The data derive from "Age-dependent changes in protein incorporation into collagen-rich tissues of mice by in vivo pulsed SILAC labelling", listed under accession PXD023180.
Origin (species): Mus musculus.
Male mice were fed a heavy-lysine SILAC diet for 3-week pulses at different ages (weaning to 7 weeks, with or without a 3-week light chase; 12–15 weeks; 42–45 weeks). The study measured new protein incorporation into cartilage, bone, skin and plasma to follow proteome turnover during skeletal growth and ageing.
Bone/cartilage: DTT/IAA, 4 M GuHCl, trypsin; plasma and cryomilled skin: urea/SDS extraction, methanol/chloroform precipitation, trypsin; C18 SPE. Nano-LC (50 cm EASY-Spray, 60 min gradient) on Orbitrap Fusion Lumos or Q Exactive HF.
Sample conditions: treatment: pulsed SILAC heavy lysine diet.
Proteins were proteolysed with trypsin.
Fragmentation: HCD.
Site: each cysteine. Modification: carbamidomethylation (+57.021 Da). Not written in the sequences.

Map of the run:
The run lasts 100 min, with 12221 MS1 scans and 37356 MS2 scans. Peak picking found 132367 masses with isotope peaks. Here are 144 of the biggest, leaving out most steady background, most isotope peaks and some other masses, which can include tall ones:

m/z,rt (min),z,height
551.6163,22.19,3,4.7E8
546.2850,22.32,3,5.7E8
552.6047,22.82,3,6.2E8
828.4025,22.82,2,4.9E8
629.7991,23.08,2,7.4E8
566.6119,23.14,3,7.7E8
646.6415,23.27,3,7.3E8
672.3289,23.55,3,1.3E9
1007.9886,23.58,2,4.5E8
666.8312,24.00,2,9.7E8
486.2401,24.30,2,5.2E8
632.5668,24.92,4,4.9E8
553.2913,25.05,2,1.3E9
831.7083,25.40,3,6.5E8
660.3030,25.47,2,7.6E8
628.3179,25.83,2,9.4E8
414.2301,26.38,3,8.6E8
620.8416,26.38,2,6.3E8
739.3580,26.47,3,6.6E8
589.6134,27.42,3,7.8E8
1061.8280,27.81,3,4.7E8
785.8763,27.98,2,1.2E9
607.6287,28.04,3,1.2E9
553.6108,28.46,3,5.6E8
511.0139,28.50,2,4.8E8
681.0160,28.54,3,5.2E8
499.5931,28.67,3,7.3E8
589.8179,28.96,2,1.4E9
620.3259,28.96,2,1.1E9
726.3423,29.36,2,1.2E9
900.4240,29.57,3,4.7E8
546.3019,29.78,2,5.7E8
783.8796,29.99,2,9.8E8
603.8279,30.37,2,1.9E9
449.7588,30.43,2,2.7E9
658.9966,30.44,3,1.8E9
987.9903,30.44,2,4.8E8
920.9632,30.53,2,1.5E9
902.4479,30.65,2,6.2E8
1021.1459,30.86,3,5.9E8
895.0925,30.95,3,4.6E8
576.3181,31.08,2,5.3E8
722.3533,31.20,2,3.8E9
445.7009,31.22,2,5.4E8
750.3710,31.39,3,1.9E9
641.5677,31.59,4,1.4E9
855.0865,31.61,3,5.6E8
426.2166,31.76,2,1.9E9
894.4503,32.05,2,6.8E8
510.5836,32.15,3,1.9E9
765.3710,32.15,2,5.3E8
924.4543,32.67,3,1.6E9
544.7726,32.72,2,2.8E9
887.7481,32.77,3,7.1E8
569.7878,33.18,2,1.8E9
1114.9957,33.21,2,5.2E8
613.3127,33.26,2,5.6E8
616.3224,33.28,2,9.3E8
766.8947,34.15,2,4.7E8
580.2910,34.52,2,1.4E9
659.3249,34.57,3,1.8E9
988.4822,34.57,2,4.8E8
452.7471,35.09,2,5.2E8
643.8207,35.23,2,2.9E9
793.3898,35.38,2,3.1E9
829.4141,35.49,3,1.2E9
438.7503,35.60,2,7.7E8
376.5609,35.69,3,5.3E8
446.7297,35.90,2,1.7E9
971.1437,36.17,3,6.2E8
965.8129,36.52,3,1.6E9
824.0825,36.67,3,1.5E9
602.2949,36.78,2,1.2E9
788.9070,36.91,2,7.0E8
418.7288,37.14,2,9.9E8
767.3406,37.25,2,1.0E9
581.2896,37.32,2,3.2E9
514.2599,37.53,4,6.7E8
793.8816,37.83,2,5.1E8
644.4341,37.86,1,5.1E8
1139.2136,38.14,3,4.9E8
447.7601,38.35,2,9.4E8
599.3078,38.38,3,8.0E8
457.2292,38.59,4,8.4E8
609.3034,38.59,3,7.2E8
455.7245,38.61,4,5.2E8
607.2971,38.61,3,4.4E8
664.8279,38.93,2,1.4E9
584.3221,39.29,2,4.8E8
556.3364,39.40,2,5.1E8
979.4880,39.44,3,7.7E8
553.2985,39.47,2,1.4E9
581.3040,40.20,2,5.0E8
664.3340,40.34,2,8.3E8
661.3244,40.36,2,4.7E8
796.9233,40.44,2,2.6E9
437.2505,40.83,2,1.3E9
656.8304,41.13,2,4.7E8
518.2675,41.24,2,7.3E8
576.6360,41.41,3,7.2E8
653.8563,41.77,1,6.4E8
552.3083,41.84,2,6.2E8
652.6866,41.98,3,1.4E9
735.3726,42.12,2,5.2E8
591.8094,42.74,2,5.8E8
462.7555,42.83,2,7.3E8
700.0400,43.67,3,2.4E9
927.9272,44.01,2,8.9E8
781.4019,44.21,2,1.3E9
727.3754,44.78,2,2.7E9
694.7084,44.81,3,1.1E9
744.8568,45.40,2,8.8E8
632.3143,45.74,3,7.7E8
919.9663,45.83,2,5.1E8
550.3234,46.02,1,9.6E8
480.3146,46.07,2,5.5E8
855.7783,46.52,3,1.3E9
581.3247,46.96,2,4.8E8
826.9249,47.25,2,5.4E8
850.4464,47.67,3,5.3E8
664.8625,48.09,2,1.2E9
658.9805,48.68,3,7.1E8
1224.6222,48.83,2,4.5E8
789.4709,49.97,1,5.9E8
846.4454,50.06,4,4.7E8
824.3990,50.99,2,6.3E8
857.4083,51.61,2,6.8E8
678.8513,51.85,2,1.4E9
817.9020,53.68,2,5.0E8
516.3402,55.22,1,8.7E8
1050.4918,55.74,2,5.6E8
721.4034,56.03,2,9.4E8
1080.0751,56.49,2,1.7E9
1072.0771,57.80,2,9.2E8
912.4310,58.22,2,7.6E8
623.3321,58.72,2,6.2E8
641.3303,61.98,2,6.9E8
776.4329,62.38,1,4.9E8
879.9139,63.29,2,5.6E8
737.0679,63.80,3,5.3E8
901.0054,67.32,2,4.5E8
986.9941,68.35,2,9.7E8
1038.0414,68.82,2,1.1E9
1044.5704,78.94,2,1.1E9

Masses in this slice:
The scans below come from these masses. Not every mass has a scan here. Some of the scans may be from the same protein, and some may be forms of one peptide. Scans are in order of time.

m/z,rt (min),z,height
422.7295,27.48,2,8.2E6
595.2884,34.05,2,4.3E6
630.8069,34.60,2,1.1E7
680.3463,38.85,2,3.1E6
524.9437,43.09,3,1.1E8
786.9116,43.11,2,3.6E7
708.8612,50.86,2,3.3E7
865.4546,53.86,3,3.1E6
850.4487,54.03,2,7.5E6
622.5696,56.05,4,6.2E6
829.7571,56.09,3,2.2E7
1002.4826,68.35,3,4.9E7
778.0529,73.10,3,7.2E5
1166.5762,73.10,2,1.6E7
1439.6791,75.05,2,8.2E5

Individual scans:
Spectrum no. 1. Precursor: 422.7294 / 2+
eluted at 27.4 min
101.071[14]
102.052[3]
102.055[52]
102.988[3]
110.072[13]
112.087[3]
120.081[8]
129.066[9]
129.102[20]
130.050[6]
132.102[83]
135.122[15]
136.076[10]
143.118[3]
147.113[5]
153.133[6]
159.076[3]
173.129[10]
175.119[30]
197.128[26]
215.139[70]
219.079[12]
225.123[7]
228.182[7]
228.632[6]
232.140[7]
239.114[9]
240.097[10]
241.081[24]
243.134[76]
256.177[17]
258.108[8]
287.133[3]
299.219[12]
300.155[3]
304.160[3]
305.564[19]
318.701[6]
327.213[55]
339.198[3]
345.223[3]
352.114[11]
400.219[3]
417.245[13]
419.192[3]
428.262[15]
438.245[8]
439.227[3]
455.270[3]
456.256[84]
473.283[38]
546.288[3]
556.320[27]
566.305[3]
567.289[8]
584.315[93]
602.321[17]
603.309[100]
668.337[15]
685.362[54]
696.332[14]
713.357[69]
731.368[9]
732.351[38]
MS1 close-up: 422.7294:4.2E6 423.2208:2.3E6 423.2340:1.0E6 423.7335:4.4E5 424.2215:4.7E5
Labelled peaks:
| m/z | ion |
|---|---|
| 584.315 | b5 |
| 456.256 | b4 |
| 132.102 | y1 |
| 243.134 | y2-H2O |
| 713.357 | b6 |
| 327.213 | b3 |
| 685.362 | a6 |
| 102.055 | imm E |
| 556.320 | a5 |
| 256.177 | b2 |
| 428.262 | a4 |
| 696.332 | b6-NH3 |
| 101.071 | imm Q |
| 299.219 | a3 |
| 240.097 | internal-EQ-H2O |
| 567.289 | b5-NH3 |
| 438.245 | b4-H2O |
| 258.108 | internal-EQ |
| 228.182 | a2 |
| 228.632 | b4^2 |
| 300.155 | internal-VAE |
| 439.227 | b4-NH3 |
| 566.305 | b5-H2O |
| 112.087 | imm R-NH3 |
Top candidate: RVAEQEL
Assignment confidence: probable
Protein: Myosin-4 (Myh4, Q5SX39)

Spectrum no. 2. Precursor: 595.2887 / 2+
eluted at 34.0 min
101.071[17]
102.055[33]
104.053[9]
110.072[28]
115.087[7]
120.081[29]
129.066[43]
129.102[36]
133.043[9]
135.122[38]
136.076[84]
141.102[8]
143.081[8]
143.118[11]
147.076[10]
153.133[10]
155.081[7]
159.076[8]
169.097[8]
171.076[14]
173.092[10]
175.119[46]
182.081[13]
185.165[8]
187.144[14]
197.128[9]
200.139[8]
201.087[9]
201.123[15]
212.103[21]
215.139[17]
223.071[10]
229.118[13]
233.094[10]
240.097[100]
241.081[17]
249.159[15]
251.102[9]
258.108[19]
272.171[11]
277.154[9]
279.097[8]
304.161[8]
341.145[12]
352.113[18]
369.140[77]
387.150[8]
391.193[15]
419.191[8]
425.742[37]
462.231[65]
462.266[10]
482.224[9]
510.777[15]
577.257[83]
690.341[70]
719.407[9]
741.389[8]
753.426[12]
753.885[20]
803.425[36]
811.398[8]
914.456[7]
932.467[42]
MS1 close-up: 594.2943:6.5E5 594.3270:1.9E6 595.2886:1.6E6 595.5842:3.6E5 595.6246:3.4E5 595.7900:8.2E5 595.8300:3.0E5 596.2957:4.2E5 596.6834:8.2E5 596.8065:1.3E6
Labelled peaks:
| m/z | ion |
|---|---|
| 240.097 | b2-H2O |
| 577.257 | y5 |
| 369.140 | b3-H2O |
| 690.341 | y6 |
| 462.231 | y4 |
| 175.119 | y1 |
| 932.467 | y8 |
| 803.425 | y7 |
| 102.055 | a1 |
| 258.108 | b2 |
| 101.071 | imm Q |
| 241.081 | b2-NH3 |
| 391.193 | y3 |
| 201.123 | internal-LD-CO |
| 229.118 | internal-LD |
| 482.224 | b4-H2O |
| 304.161 | y2 |
| 387.150 | b3 |
| 159.076 | internal-AS |
| 914.456 | y8-H2O |
Top candidate: EQELLDASER
Assignment confidence: confident
Protein: Myosin-4 (Myh4, Q5SX39) (or a close relative)

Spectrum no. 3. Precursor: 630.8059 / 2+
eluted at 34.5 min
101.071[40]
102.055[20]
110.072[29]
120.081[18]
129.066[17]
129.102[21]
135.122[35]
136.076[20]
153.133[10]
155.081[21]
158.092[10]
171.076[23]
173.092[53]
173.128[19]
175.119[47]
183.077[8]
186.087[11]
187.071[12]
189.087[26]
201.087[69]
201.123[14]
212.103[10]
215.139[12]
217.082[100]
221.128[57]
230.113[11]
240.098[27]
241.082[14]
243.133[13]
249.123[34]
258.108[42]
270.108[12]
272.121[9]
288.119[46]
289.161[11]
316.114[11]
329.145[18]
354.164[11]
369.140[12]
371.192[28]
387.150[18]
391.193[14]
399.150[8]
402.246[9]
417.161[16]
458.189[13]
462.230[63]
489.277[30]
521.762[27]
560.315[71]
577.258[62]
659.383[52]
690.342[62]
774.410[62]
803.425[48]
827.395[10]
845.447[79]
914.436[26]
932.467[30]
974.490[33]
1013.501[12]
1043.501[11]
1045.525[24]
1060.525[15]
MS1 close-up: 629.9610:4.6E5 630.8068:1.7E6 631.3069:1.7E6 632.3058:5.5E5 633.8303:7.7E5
Against scan 2, this peptide measures about 71.03 Da heavier. The peaks in common include scan 2's y1, y3, y4, y5, y6, y7 and y8. Shifted by that mass: that scan's b2 to 329.145 (b3 here), b3 to 458.189 (b4 here).
Labelled peaks:
| m/z | ion |
|---|---|
| 201.087 | b2 |
| 462.230 | y4 |
| 577.258 | y5 |
| 690.342 | y6 |
| 173.092 | a2 |
| 803.425 | y7 |
| 175.119 | y1 |
| 288.119 | internal-ASE |
| 101.071 | imm Q |
| 932.467 | y8 |
| 371.192 | internal-QEL |
| 521.762 | y9-H2O^2 |
| 102.055 | imm E |
| 329.145 | b3 |
| 387.150 | internal-EQE |
| 1060.525 | y9 |
| 391.193 | y3 |
| 458.189 | b4 |
| 270.108 | internal-ASE-H2O |
| 369.140 | internal-EQE-H2O |
| 1043.501 | y9-NH3 |
| 158.092 | y1-NH3 |
| 183.077 | b2-H2O |
Top candidate: AEQELLDASER
Assignment confidence: confident
Protein: Myosin-4 (Myh4, Q5SX39) (or a close relative)

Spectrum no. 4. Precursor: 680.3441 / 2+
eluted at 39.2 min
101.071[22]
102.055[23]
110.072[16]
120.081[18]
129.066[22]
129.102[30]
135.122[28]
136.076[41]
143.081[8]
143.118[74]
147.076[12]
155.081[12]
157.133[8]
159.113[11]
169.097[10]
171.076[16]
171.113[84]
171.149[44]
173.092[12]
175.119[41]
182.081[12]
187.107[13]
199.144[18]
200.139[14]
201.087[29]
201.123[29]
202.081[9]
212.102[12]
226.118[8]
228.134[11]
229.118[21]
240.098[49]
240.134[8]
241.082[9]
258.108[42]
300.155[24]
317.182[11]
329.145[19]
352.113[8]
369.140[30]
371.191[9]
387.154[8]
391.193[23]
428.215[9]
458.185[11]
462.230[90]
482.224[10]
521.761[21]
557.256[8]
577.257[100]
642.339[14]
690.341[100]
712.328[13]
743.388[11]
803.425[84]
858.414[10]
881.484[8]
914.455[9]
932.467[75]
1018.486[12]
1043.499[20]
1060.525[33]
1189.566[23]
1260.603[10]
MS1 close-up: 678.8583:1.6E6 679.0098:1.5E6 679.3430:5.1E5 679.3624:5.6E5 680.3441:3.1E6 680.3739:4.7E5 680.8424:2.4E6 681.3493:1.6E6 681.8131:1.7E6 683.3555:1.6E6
Relative to scan 3, this peptide measures about 99.08 Da heavier. Recurring here: that scan's y1, y3, y4, y5, y6, y7, y8 and y9. Shifted by that mass: that scan's b2 to 300.155 (b3 here), b3 to 428.215 (b4 here), b4 to 557.256 (b5 here).
Labelled peaks:
| m/z | ion |
|---|---|
| 577.257 | y5 |
| 690.341 | y6 |
| 462.230 | y4 |
| 171.113 | b2 |
| 803.425 | y7 |
| 932.467 | y8 |
| 143.118 | a2 |
| 240.098 | internal-EQ-H2O |
| 258.108 | internal-EQ |
| 175.119 | y1 |
| 1060.525 | y9 |
| 369.140 | internal-EQE-H2O |
| 201.087 | internal-AE |
| 201.123 | internal-LD-CO |
| 300.155 | b3 |
| 391.193 | y3 |
| 102.055 | imm E |
| 1189.566 | y10 |
| 101.071 | imm Q |
| 229.118 | internal-LD |
| 521.761 | y9-H2O^2 |
| 1043.499 | y9-NH3 |
| 329.145 | internal-AEQ |
| 173.092 | internal-AE-CO |
| 458.185 | internal-AEQE |
| 1260.603 | y11 |
| 914.455 | y8-H2O |
| 428.215 | b4 |
| 371.191 | internal-QEL |
| 557.256 | b5 |
| 387.154 | internal-EQE |
Top candidate: VAEQELLDASER
Assignment confidence: confident
Protein: Myosin-4 (Myh4, Q5SX39)

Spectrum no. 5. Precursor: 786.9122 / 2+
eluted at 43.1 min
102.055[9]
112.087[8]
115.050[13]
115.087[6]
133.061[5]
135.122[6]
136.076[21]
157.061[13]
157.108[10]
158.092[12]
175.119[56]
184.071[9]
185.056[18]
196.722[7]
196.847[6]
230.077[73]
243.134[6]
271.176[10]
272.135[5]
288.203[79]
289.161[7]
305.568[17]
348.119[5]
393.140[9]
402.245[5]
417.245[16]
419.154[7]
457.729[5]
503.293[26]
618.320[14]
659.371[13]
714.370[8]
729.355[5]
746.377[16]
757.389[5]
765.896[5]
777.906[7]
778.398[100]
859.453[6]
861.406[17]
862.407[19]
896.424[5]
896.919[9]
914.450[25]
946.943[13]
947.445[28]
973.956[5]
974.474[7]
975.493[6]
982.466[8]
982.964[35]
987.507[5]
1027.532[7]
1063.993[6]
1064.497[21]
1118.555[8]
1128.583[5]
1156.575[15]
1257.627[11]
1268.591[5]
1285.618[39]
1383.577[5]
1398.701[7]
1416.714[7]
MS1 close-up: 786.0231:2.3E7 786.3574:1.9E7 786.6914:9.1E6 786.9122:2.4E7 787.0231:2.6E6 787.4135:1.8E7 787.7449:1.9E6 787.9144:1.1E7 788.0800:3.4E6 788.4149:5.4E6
Labelled peaks:
| m/z | ion |
|---|---|
| 778.398 | parent-NH3^2 |
| 288.203 | y2 |
| 175.119 | y1 |
| 1285.618 | b11 |
| 914.450 | b8 |
| 417.245 | y3 |
| 1156.575 | b10 |
| 659.371 | y5 |
| 158.092 | y1-NH3 |
| 1257.627 | a11 |
| 157.108 | y1-H2O |
| 271.176 | y2-NH3 |
| 102.055 | imm E |
| 112.087 | imm R-NH3 |
| 1118.555 | y9 |
| 714.370 | b6 |
| 1416.714 | y12 |
| 777.906 | parent-H2O^2 |
| 1027.532 | b9 |
| 1398.701 | b12 |
| 859.453 | y7 |
| 243.134 | internal-EI |
| 457.729 | b8^2 |
| 1268.591 | b11-NH3 |
| 1128.583 | a10 |
| 987.507 | y8 |
Top candidate: RANLMQAEIEELR
Assignment confidence: confident
Protein: Myosin-4 (Myh4, Q5SX39)

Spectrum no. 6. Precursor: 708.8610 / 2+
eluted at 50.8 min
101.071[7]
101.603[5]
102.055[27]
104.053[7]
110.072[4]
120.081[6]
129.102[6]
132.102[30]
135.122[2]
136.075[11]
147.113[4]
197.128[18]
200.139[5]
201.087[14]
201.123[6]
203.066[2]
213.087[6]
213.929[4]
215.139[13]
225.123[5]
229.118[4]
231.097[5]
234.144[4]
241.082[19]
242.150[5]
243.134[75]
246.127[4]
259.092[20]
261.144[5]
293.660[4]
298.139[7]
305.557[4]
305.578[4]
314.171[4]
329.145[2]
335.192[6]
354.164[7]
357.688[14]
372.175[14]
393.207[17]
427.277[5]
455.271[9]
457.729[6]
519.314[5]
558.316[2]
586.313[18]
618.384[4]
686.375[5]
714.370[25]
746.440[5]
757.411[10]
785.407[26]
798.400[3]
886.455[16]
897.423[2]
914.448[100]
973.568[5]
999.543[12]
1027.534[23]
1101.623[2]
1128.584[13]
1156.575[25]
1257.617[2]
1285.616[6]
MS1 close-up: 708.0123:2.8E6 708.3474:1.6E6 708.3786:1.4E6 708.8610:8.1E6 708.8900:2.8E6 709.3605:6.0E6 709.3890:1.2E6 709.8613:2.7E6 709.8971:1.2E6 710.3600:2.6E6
Compared with scan 5, the neutral mass is about 156.10 Da lighter. Shared peaks include that scan's b6, b8, b8^2, b9, b10 and b11. Shifted by that mass: that scan's y2 to 132.102 (y1 here), y3 to 261.144 (y2 here).
Labelled peaks:
| m/z | ion |
|---|---|
| 914.448 | b8 |
| 243.134 | y2-H2O |
| 132.102 | y1 |
| 102.055 | imm E |
| 785.407 | b7 |
| 714.370 | b6 |
| 1156.575 | b10 |
| 1027.534 | b9 |
| 259.092 | internal-EE |
| 241.082 | internal-EE-H2O |
| 586.313 | b5 |
| 393.207 | b7^2 |
| 886.455 | a8 |
| 372.175 | y3-H2O |
| 357.688 | b6^2 |
| 201.087 | internal-AE |
| 1128.584 | a10 |
| 999.543 | a9 |
| 757.411 | a7 |
| 455.271 | b4 |
| 104.053 | imm M |
| 101.071 | imm Q |
| 1285.616 | b11 |
| 457.729 | b8^2 |
| 231.097 | internal-EE-CO |
| 261.144 | y2 |
| 686.375 | a6 |
| 427.277 | a4 |
| 314.171 | internal-AEI |
| 558.316 | a5 |
| 1257.617 | a11 |
| 897.423 | b8-NH3 |
| 329.145 | internal-QAE |
Top candidate: RANLMQAEIEEL
Assignment confidence: confident
Protein: Myosin-4 (Myh4, Q5SX39)

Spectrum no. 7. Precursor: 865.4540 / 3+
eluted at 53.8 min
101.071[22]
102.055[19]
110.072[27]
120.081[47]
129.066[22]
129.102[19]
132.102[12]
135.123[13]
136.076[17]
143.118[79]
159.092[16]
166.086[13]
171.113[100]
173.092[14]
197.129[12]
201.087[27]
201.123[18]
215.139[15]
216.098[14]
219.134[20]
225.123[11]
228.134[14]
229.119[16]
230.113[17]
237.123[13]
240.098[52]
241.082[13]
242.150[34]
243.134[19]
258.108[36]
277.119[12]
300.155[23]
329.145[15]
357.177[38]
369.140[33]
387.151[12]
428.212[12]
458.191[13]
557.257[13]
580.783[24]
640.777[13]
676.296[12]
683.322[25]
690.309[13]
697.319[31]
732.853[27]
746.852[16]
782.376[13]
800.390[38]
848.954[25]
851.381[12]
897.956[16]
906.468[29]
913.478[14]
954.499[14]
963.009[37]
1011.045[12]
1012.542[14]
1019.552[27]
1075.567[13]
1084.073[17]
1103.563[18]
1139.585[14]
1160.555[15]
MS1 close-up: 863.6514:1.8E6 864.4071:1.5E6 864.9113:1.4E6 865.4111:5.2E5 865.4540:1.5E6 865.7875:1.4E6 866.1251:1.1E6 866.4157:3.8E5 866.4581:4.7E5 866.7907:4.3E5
Compared with scan 4, the neutral mass is about 1234.67 Da heavier. The peaks in common include scan 4's b2, b3, b4 and b5.
Labelled peaks:
| m/z | ion |
|---|---|
| 171.113 | b2 |
| 143.118 | a2 |
| 240.098 | internal-EQ-H2O |
| 800.390 | y7 |
| 963.009 | y17^2 |
| 258.108 | internal-EQ |
| 242.150 | internal-QL |
| 369.140 | internal-EQE-H2O |
| 906.468 | y16^2 |
| 110.072 | imm H |
| 1019.552 | y18^2 |
| 201.087 | internal-AE |
| 848.954 | y15^2 |
| 300.155 | b3 |
| 101.071 | imm Q |
| 219.134 | y2 |
| 243.134 | internal-EL |
| 102.055 | imm E |
| 201.123 | y2-H2O |
| 230.113 | internal-TQ |
| 1084.073 | y19^2 |
| 229.119 | internal-LD |
| 897.956 | y16-NH3^2 |
| 329.145 | internal-AEQ |
| 215.139 | internal-EL-CO |
| 1139.585 | y20-NH3^2 |
| 216.098 | internal-NT |
| 173.092 | internal-AE-CO |
| 954.499 | y17-NH3^2 |
| 913.478 | y8 |
| 228.134 | internal-VQ |
| 458.191 | internal-AEQE |
| 1075.567 | y19-NH3^2 |
| 782.376 | y7-H2O |
| 557.257 | b5 |
| 428.212 | b4 |
| 132.102 | y1 |
| 387.151 | internal-EQE |
| 1011.045 | y18-NH3^2 |
| 225.123 | internal-EL-H2O |
Top candidate: VAEQELLDASERVQLLHTQNTSL
Assignment confidence: confident
Protein: Myosin-4 (Myh4, Q5SX39)

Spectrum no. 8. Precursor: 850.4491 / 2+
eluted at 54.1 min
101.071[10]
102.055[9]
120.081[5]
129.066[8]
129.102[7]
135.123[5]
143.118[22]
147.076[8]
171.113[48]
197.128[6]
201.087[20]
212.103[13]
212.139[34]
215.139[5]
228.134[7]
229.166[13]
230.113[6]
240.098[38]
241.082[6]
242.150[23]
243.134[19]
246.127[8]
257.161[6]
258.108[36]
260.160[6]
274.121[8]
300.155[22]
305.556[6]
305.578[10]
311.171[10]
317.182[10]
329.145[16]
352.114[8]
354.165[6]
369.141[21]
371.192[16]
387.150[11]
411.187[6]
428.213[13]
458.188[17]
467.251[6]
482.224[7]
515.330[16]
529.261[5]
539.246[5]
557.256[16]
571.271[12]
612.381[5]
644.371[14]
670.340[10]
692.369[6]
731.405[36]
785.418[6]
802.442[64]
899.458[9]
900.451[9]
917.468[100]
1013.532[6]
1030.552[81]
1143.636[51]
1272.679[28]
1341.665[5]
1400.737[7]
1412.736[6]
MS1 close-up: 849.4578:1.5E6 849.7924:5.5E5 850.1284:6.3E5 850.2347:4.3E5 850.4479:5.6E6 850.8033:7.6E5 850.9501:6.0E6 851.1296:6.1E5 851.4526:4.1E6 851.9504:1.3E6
Against scan 4, the neutral mass is about 340.21 Da heavier. Shared peaks include that scan's b2, b3, b4 and b5. Shifted by that mass: that scan's y1 to 515.330 (y4 here), y3 to 731.405 (y6 here), y4 to 802.442 (y7 here), y5 to 917.468 (y8 here), y6 to 1030.552 (y9 here).
Labelled peaks:
| m/z | ion |
|---|---|
| 917.468 | y8 |
| 1030.552 | y9 |
| 802.442 | y7 |
| 1143.636 | y10 |
| 171.113 | b2 |
| 240.098 | internal-EQ-H2O |
| 258.108 | internal-EQ |
| 731.405 | y6 |
| 1272.679 | y11 |
| 242.150 | y2-H2O |
| 300.155 | b3 |
| 143.118 | a2 |
| 369.141 | internal-EQE-H2O |
| 201.087 | internal-AE |
| 243.134 | y2-NH3 |
| 458.188 | internal-AEQE |
| 371.192 | internal-QEL |
| 329.145 | internal-AEQ |
| 515.330 | y4 |
| 557.256 | b5 |
| 644.371 | y5 |
| 428.213 | b4 |
| 387.150 | internal-EQE |
| 670.340 | b6 |
| 101.071 | imm Q |
| 102.055 | imm E |
| 899.458 | y8-H2O |
| 228.134 | internal-VQ |
| 1400.737 | y12 |
| 785.418 | y7-NH3 |
| 230.113 | internal-EQ-CO |
| 260.160 | y2 |
| 411.187 | b4-NH3 |
| 1013.532 | y9-NH3 |
| 1341.665 | b12 |
| 529.261 | a5 |
| 539.246 | b5-H2O |
Top candidate: VAEQELLDASERVQL
Assignment confidence: confident
Protein: Myosin-4 (Myh4, Q5SX39)

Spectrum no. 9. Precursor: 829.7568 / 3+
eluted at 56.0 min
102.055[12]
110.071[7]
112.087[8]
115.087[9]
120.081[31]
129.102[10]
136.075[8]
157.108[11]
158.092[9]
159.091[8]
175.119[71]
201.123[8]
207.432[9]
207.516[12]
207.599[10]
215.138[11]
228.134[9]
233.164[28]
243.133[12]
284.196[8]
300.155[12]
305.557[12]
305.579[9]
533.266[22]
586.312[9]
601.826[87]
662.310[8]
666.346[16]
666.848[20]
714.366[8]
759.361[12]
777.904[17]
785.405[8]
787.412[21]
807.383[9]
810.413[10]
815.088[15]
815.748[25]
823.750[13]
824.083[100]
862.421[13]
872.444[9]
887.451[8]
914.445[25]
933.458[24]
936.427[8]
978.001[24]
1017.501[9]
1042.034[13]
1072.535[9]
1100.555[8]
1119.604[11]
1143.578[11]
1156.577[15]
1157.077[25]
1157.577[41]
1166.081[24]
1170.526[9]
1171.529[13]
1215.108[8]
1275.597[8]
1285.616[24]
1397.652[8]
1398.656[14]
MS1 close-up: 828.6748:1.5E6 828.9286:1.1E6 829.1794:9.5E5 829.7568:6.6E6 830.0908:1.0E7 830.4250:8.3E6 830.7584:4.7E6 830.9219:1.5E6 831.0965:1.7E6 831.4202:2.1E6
Against scan 5, this peptide measures about 914.44 Da heavier. Recurring here: scan 5's b6, b8, b10, b11 and y1.
Labelled peaks:
| m/z | ion |
|---|---|
| 824.083 | parent-NH3^3 |
| 601.826 | y10^2 |
| 175.119 | y1 |
| 1157.577 | y20-NH3^2 |
| 914.445 | b8 |
| 1157.077 | b20^2 |
| 978.001 | b17^2 |
| 1166.081 | y20^2 |
| 933.458 | y8 |
| 1285.616 | b11 |
| 533.266 | y4 |
| 787.412 | y13^2 |
| 666.848 | y11^2 iso1 |
| 777.904 | b13^2 |
| 666.346 | y11^2 |
| 1156.577 | b10 |
| 862.421 | y7 |
| 823.750 | parent-H2O^3 |
| 1042.034 | b18^2 |
| 243.133 | internal-EI |
| 102.055 | imm E |
| 215.138 | internal-EI-CO |
| 157.108 | y1-H2O |
| 586.312 | b5 |
| 1072.535 | y9-NH3 |
| 228.134 | internal-NL |
| 158.092 | y1-NH3 |
| 201.123 | internal-SL |
| 887.451 | y15^2 |
| 785.405 | b7 |
| 112.087 | imm R-NH3 |
| 662.310 | y5 |
| 714.366 | b6 |
Top candidate: RANLMQAEIEELRASLEQTER
Assignment confidence: confident
Protein: Myosin-4 (Myh4, Q5SX39)

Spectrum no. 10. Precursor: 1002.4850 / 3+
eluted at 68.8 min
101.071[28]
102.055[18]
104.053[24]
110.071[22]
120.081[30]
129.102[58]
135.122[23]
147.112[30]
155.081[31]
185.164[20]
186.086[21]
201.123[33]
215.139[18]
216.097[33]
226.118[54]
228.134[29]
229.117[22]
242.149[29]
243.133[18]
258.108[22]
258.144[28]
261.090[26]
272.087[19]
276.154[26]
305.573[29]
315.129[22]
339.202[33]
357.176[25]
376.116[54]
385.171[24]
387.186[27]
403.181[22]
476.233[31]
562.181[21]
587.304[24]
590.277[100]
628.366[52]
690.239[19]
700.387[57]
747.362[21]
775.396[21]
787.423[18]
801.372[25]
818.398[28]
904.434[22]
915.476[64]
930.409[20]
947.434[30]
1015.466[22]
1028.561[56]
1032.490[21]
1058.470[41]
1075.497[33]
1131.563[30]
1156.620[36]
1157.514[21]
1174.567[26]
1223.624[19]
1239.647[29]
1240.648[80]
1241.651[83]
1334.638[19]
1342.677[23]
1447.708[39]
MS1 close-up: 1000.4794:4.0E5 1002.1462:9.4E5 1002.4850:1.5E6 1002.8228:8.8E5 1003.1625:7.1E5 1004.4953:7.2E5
Labelled peaks:
| m/z | ion |
|---|---|
| 915.476 | b8 |
| 129.102 | y1-H2O |
| 700.387 | b6 |
| 1028.561 | b9 |
| 376.116 | internal-MED |
| 1058.470 | y9-NH3 |
| 1156.620 | b10 |
| 1075.497 | y9 |
| 476.233 | y4 |
| 947.434 | y8 |
| 147.112 | y1 |
| 101.071 | imm Q |
| 818.398 | y7 |
| 258.144 | y2-H2O |
| 387.186 | y3-H2O |
| 276.154 | y2 |
| 1174.567 | y10 |
| 357.176 | internal-VQE |
| 801.372 | y7-NH3 |
| 104.053 | imm M |
| 587.304 | b5 |
| 1342.677 | b12 |
| 315.129 | internal-QGE |
| 747.362 | y6 |
| 930.409 | y8-NH3 |
| 102.055 | imm E |
| 787.423 | b7 |
Top candidate: KLETDISQIQGEMEDIVQEARN(+0.98)AEEK selected as M+1
Assignment confidence: probable
Protein: Myosin-4 (Myh4, Q5SX39) (or a close relative)

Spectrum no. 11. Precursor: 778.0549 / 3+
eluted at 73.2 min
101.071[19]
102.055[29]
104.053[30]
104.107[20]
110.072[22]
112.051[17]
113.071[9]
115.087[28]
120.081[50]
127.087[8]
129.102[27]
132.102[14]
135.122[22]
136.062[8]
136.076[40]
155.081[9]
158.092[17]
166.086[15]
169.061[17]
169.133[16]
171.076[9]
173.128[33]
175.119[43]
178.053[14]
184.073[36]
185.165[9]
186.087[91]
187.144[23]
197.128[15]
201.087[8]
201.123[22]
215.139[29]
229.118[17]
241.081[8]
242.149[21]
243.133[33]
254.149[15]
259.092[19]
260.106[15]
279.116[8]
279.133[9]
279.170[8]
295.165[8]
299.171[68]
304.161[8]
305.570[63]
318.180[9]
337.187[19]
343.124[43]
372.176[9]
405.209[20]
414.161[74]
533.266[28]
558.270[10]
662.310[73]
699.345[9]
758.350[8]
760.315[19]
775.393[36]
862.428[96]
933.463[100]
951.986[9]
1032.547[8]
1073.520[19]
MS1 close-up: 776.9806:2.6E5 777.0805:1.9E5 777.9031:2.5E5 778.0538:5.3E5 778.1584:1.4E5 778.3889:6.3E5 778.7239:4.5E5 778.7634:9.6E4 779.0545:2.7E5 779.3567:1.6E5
Compared with scan 9, the neutral mass is about 155.11 Da lighter. The peaks in common include that scan's y1, y4, y5, y7 and y8.
Labelled peaks:
| m/z | ion |
|---|---|
| 933.463 | y8 |
| 862.428 | y7 |
| 186.087 | b2 |
| 662.310 | y5 |
| 299.171 | b3 |
| 175.119 | y1 |
| 775.393 | y6 |
| 173.128 | internal-SL-CO |
| 243.133 | internal-EI |
| 104.053 | imm M |
| 102.055 | imm E |
| 215.139 | internal-EI-CO |
| 533.266 | y4 |
| 201.123 | internal-SL |
| 405.209 | y3 |
| 1073.520 | y9-NH3 |
| 259.092 | internal-EE |
| 101.071 | imm Q |
| 158.092 | a2 |
| 169.061 | b2-NH3 |
| 260.106 | internal-MQ |
| 558.270 | b5 |
| 372.176 | internal-EIE |
| 758.350 | b7 |
| 241.081 | internal-EE-H2O |
| 304.161 | y2 |
| 201.087 | internal-AE |
Top candidate: ANLMQAEIEELR(+0.98)ASLEQTER
Assignment confidence: probable
Protein: Myosin-4 (Myh4, Q5SX39)

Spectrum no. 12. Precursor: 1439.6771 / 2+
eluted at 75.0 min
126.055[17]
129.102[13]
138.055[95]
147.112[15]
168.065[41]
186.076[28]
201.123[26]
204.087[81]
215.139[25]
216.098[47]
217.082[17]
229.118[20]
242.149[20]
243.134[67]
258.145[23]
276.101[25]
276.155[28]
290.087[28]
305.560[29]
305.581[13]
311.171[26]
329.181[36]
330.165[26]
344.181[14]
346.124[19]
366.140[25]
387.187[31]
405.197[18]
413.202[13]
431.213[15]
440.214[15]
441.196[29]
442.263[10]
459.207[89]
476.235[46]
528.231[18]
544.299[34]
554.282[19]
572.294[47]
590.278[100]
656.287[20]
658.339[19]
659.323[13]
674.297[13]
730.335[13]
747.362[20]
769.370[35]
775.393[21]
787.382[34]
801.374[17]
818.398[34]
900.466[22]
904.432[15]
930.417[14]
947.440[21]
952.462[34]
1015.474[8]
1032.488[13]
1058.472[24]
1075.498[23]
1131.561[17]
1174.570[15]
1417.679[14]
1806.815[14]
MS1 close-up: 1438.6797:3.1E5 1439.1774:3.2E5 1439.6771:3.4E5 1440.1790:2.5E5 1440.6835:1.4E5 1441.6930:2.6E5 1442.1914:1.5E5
Labelled peaks:
| m/z | ion |
|---|---|
| 459.207 | b4 |
| 243.134 | b2 |
| 572.294 | b5 |
| 216.098 | internal-SQ |
| 476.235 | y4 |
| 329.181 | internal-ISQ |
| 769.370 | b7-H2O |
| 787.382 | b7 |
| 818.398 | y7 |
| 544.299 | a5 |
| 387.187 | y3-H2O |
| 441.196 | b4-H2O |
| 276.155 | y2 |
| 330.165 | internal-TDI |
| 311.171 | internal-ISQ-H2O |
| 201.123 | internal-IS |
| 215.139 | a2 |
| 1058.472 | y9-NH3 |
| 1075.498 | y9 |
| 258.145 | y2-H2O |
| 900.466 | b8 |
| 947.440 | y8 |
| 242.149 | internal-QI |
| 747.362 | y6 |
| 229.118 | internal-DI |
| 554.282 | b5-H2O |
| 346.124 | internal-ETD |
| 405.197 | y3 |
| 217.082 | internal-TD |
| 801.374 | y7-NH3 |
| 1174.570 | y10 |
| 147.112 | y1 |
| 431.213 | a4 |
| 344.181 | b3 |
| 930.417 | y8-NH3 |
| 730.335 | y6-NH3 |
| 129.102 | y1-H2O |
| 659.323 | b6 |
| 442.263 | internal-ISQI |
Top candidate: LETDISQIQGEMEDIVQEARN(+0.98)AEEK selected as M+2
Assignment confidence: probable
Protein: Myosin-4 (Myh4, Q5SX39) (or a close relative)

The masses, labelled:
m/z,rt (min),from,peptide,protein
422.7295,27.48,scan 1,RVAEQEL,Myh4
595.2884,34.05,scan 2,EQELLDASER,Myh4 (or a close relative)
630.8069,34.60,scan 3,AEQELLDASER,Myh4 (or a close relative)
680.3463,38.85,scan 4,VAEQELLDASER,Myh4
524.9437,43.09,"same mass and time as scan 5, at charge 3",RANLMQAEIEELR,Myh4
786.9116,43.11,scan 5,RANLMQAEIEELR,Myh4
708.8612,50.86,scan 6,RANLMQAEIEEL,Myh4
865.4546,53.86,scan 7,VAEQELLDASERVQLLHTQNTSL,Myh4
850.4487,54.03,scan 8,VAEQELLDASERVQL,Myh4
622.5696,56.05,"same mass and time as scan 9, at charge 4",RANLMQAEIEELRASLEQTER,Myh4
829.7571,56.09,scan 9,RANLMQAEIEELRASLEQTER,Myh4
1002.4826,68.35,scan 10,KLETDISQIQGEMEDIVQEARN(+0.98)AEEK selected as M+1,Myh4 (or a close relative)
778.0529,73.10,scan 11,ANLMQAEIEELR(+0.98)ASLEQTER,Myh4
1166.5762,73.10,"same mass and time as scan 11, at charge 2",ANLMQAEIEELR(+0.98)ASLEQTER,Myh4
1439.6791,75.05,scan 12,LETDISQIQGEMEDIVQEARN(+0.98)AEEK selected as M+2,Myh4 (or a close relative)

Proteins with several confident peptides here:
- Scans 1, 2, 3, 4, 5, 6, 7, 8, 9, 10, 11 and 12: 12 peptides of Myosin-4 (Myh4, Q5SX39). These scans cover residues 1681-1701, 1704-1727 and 1733-1758 of its 1939 residues. 4 of the peptides could also come from a close relative.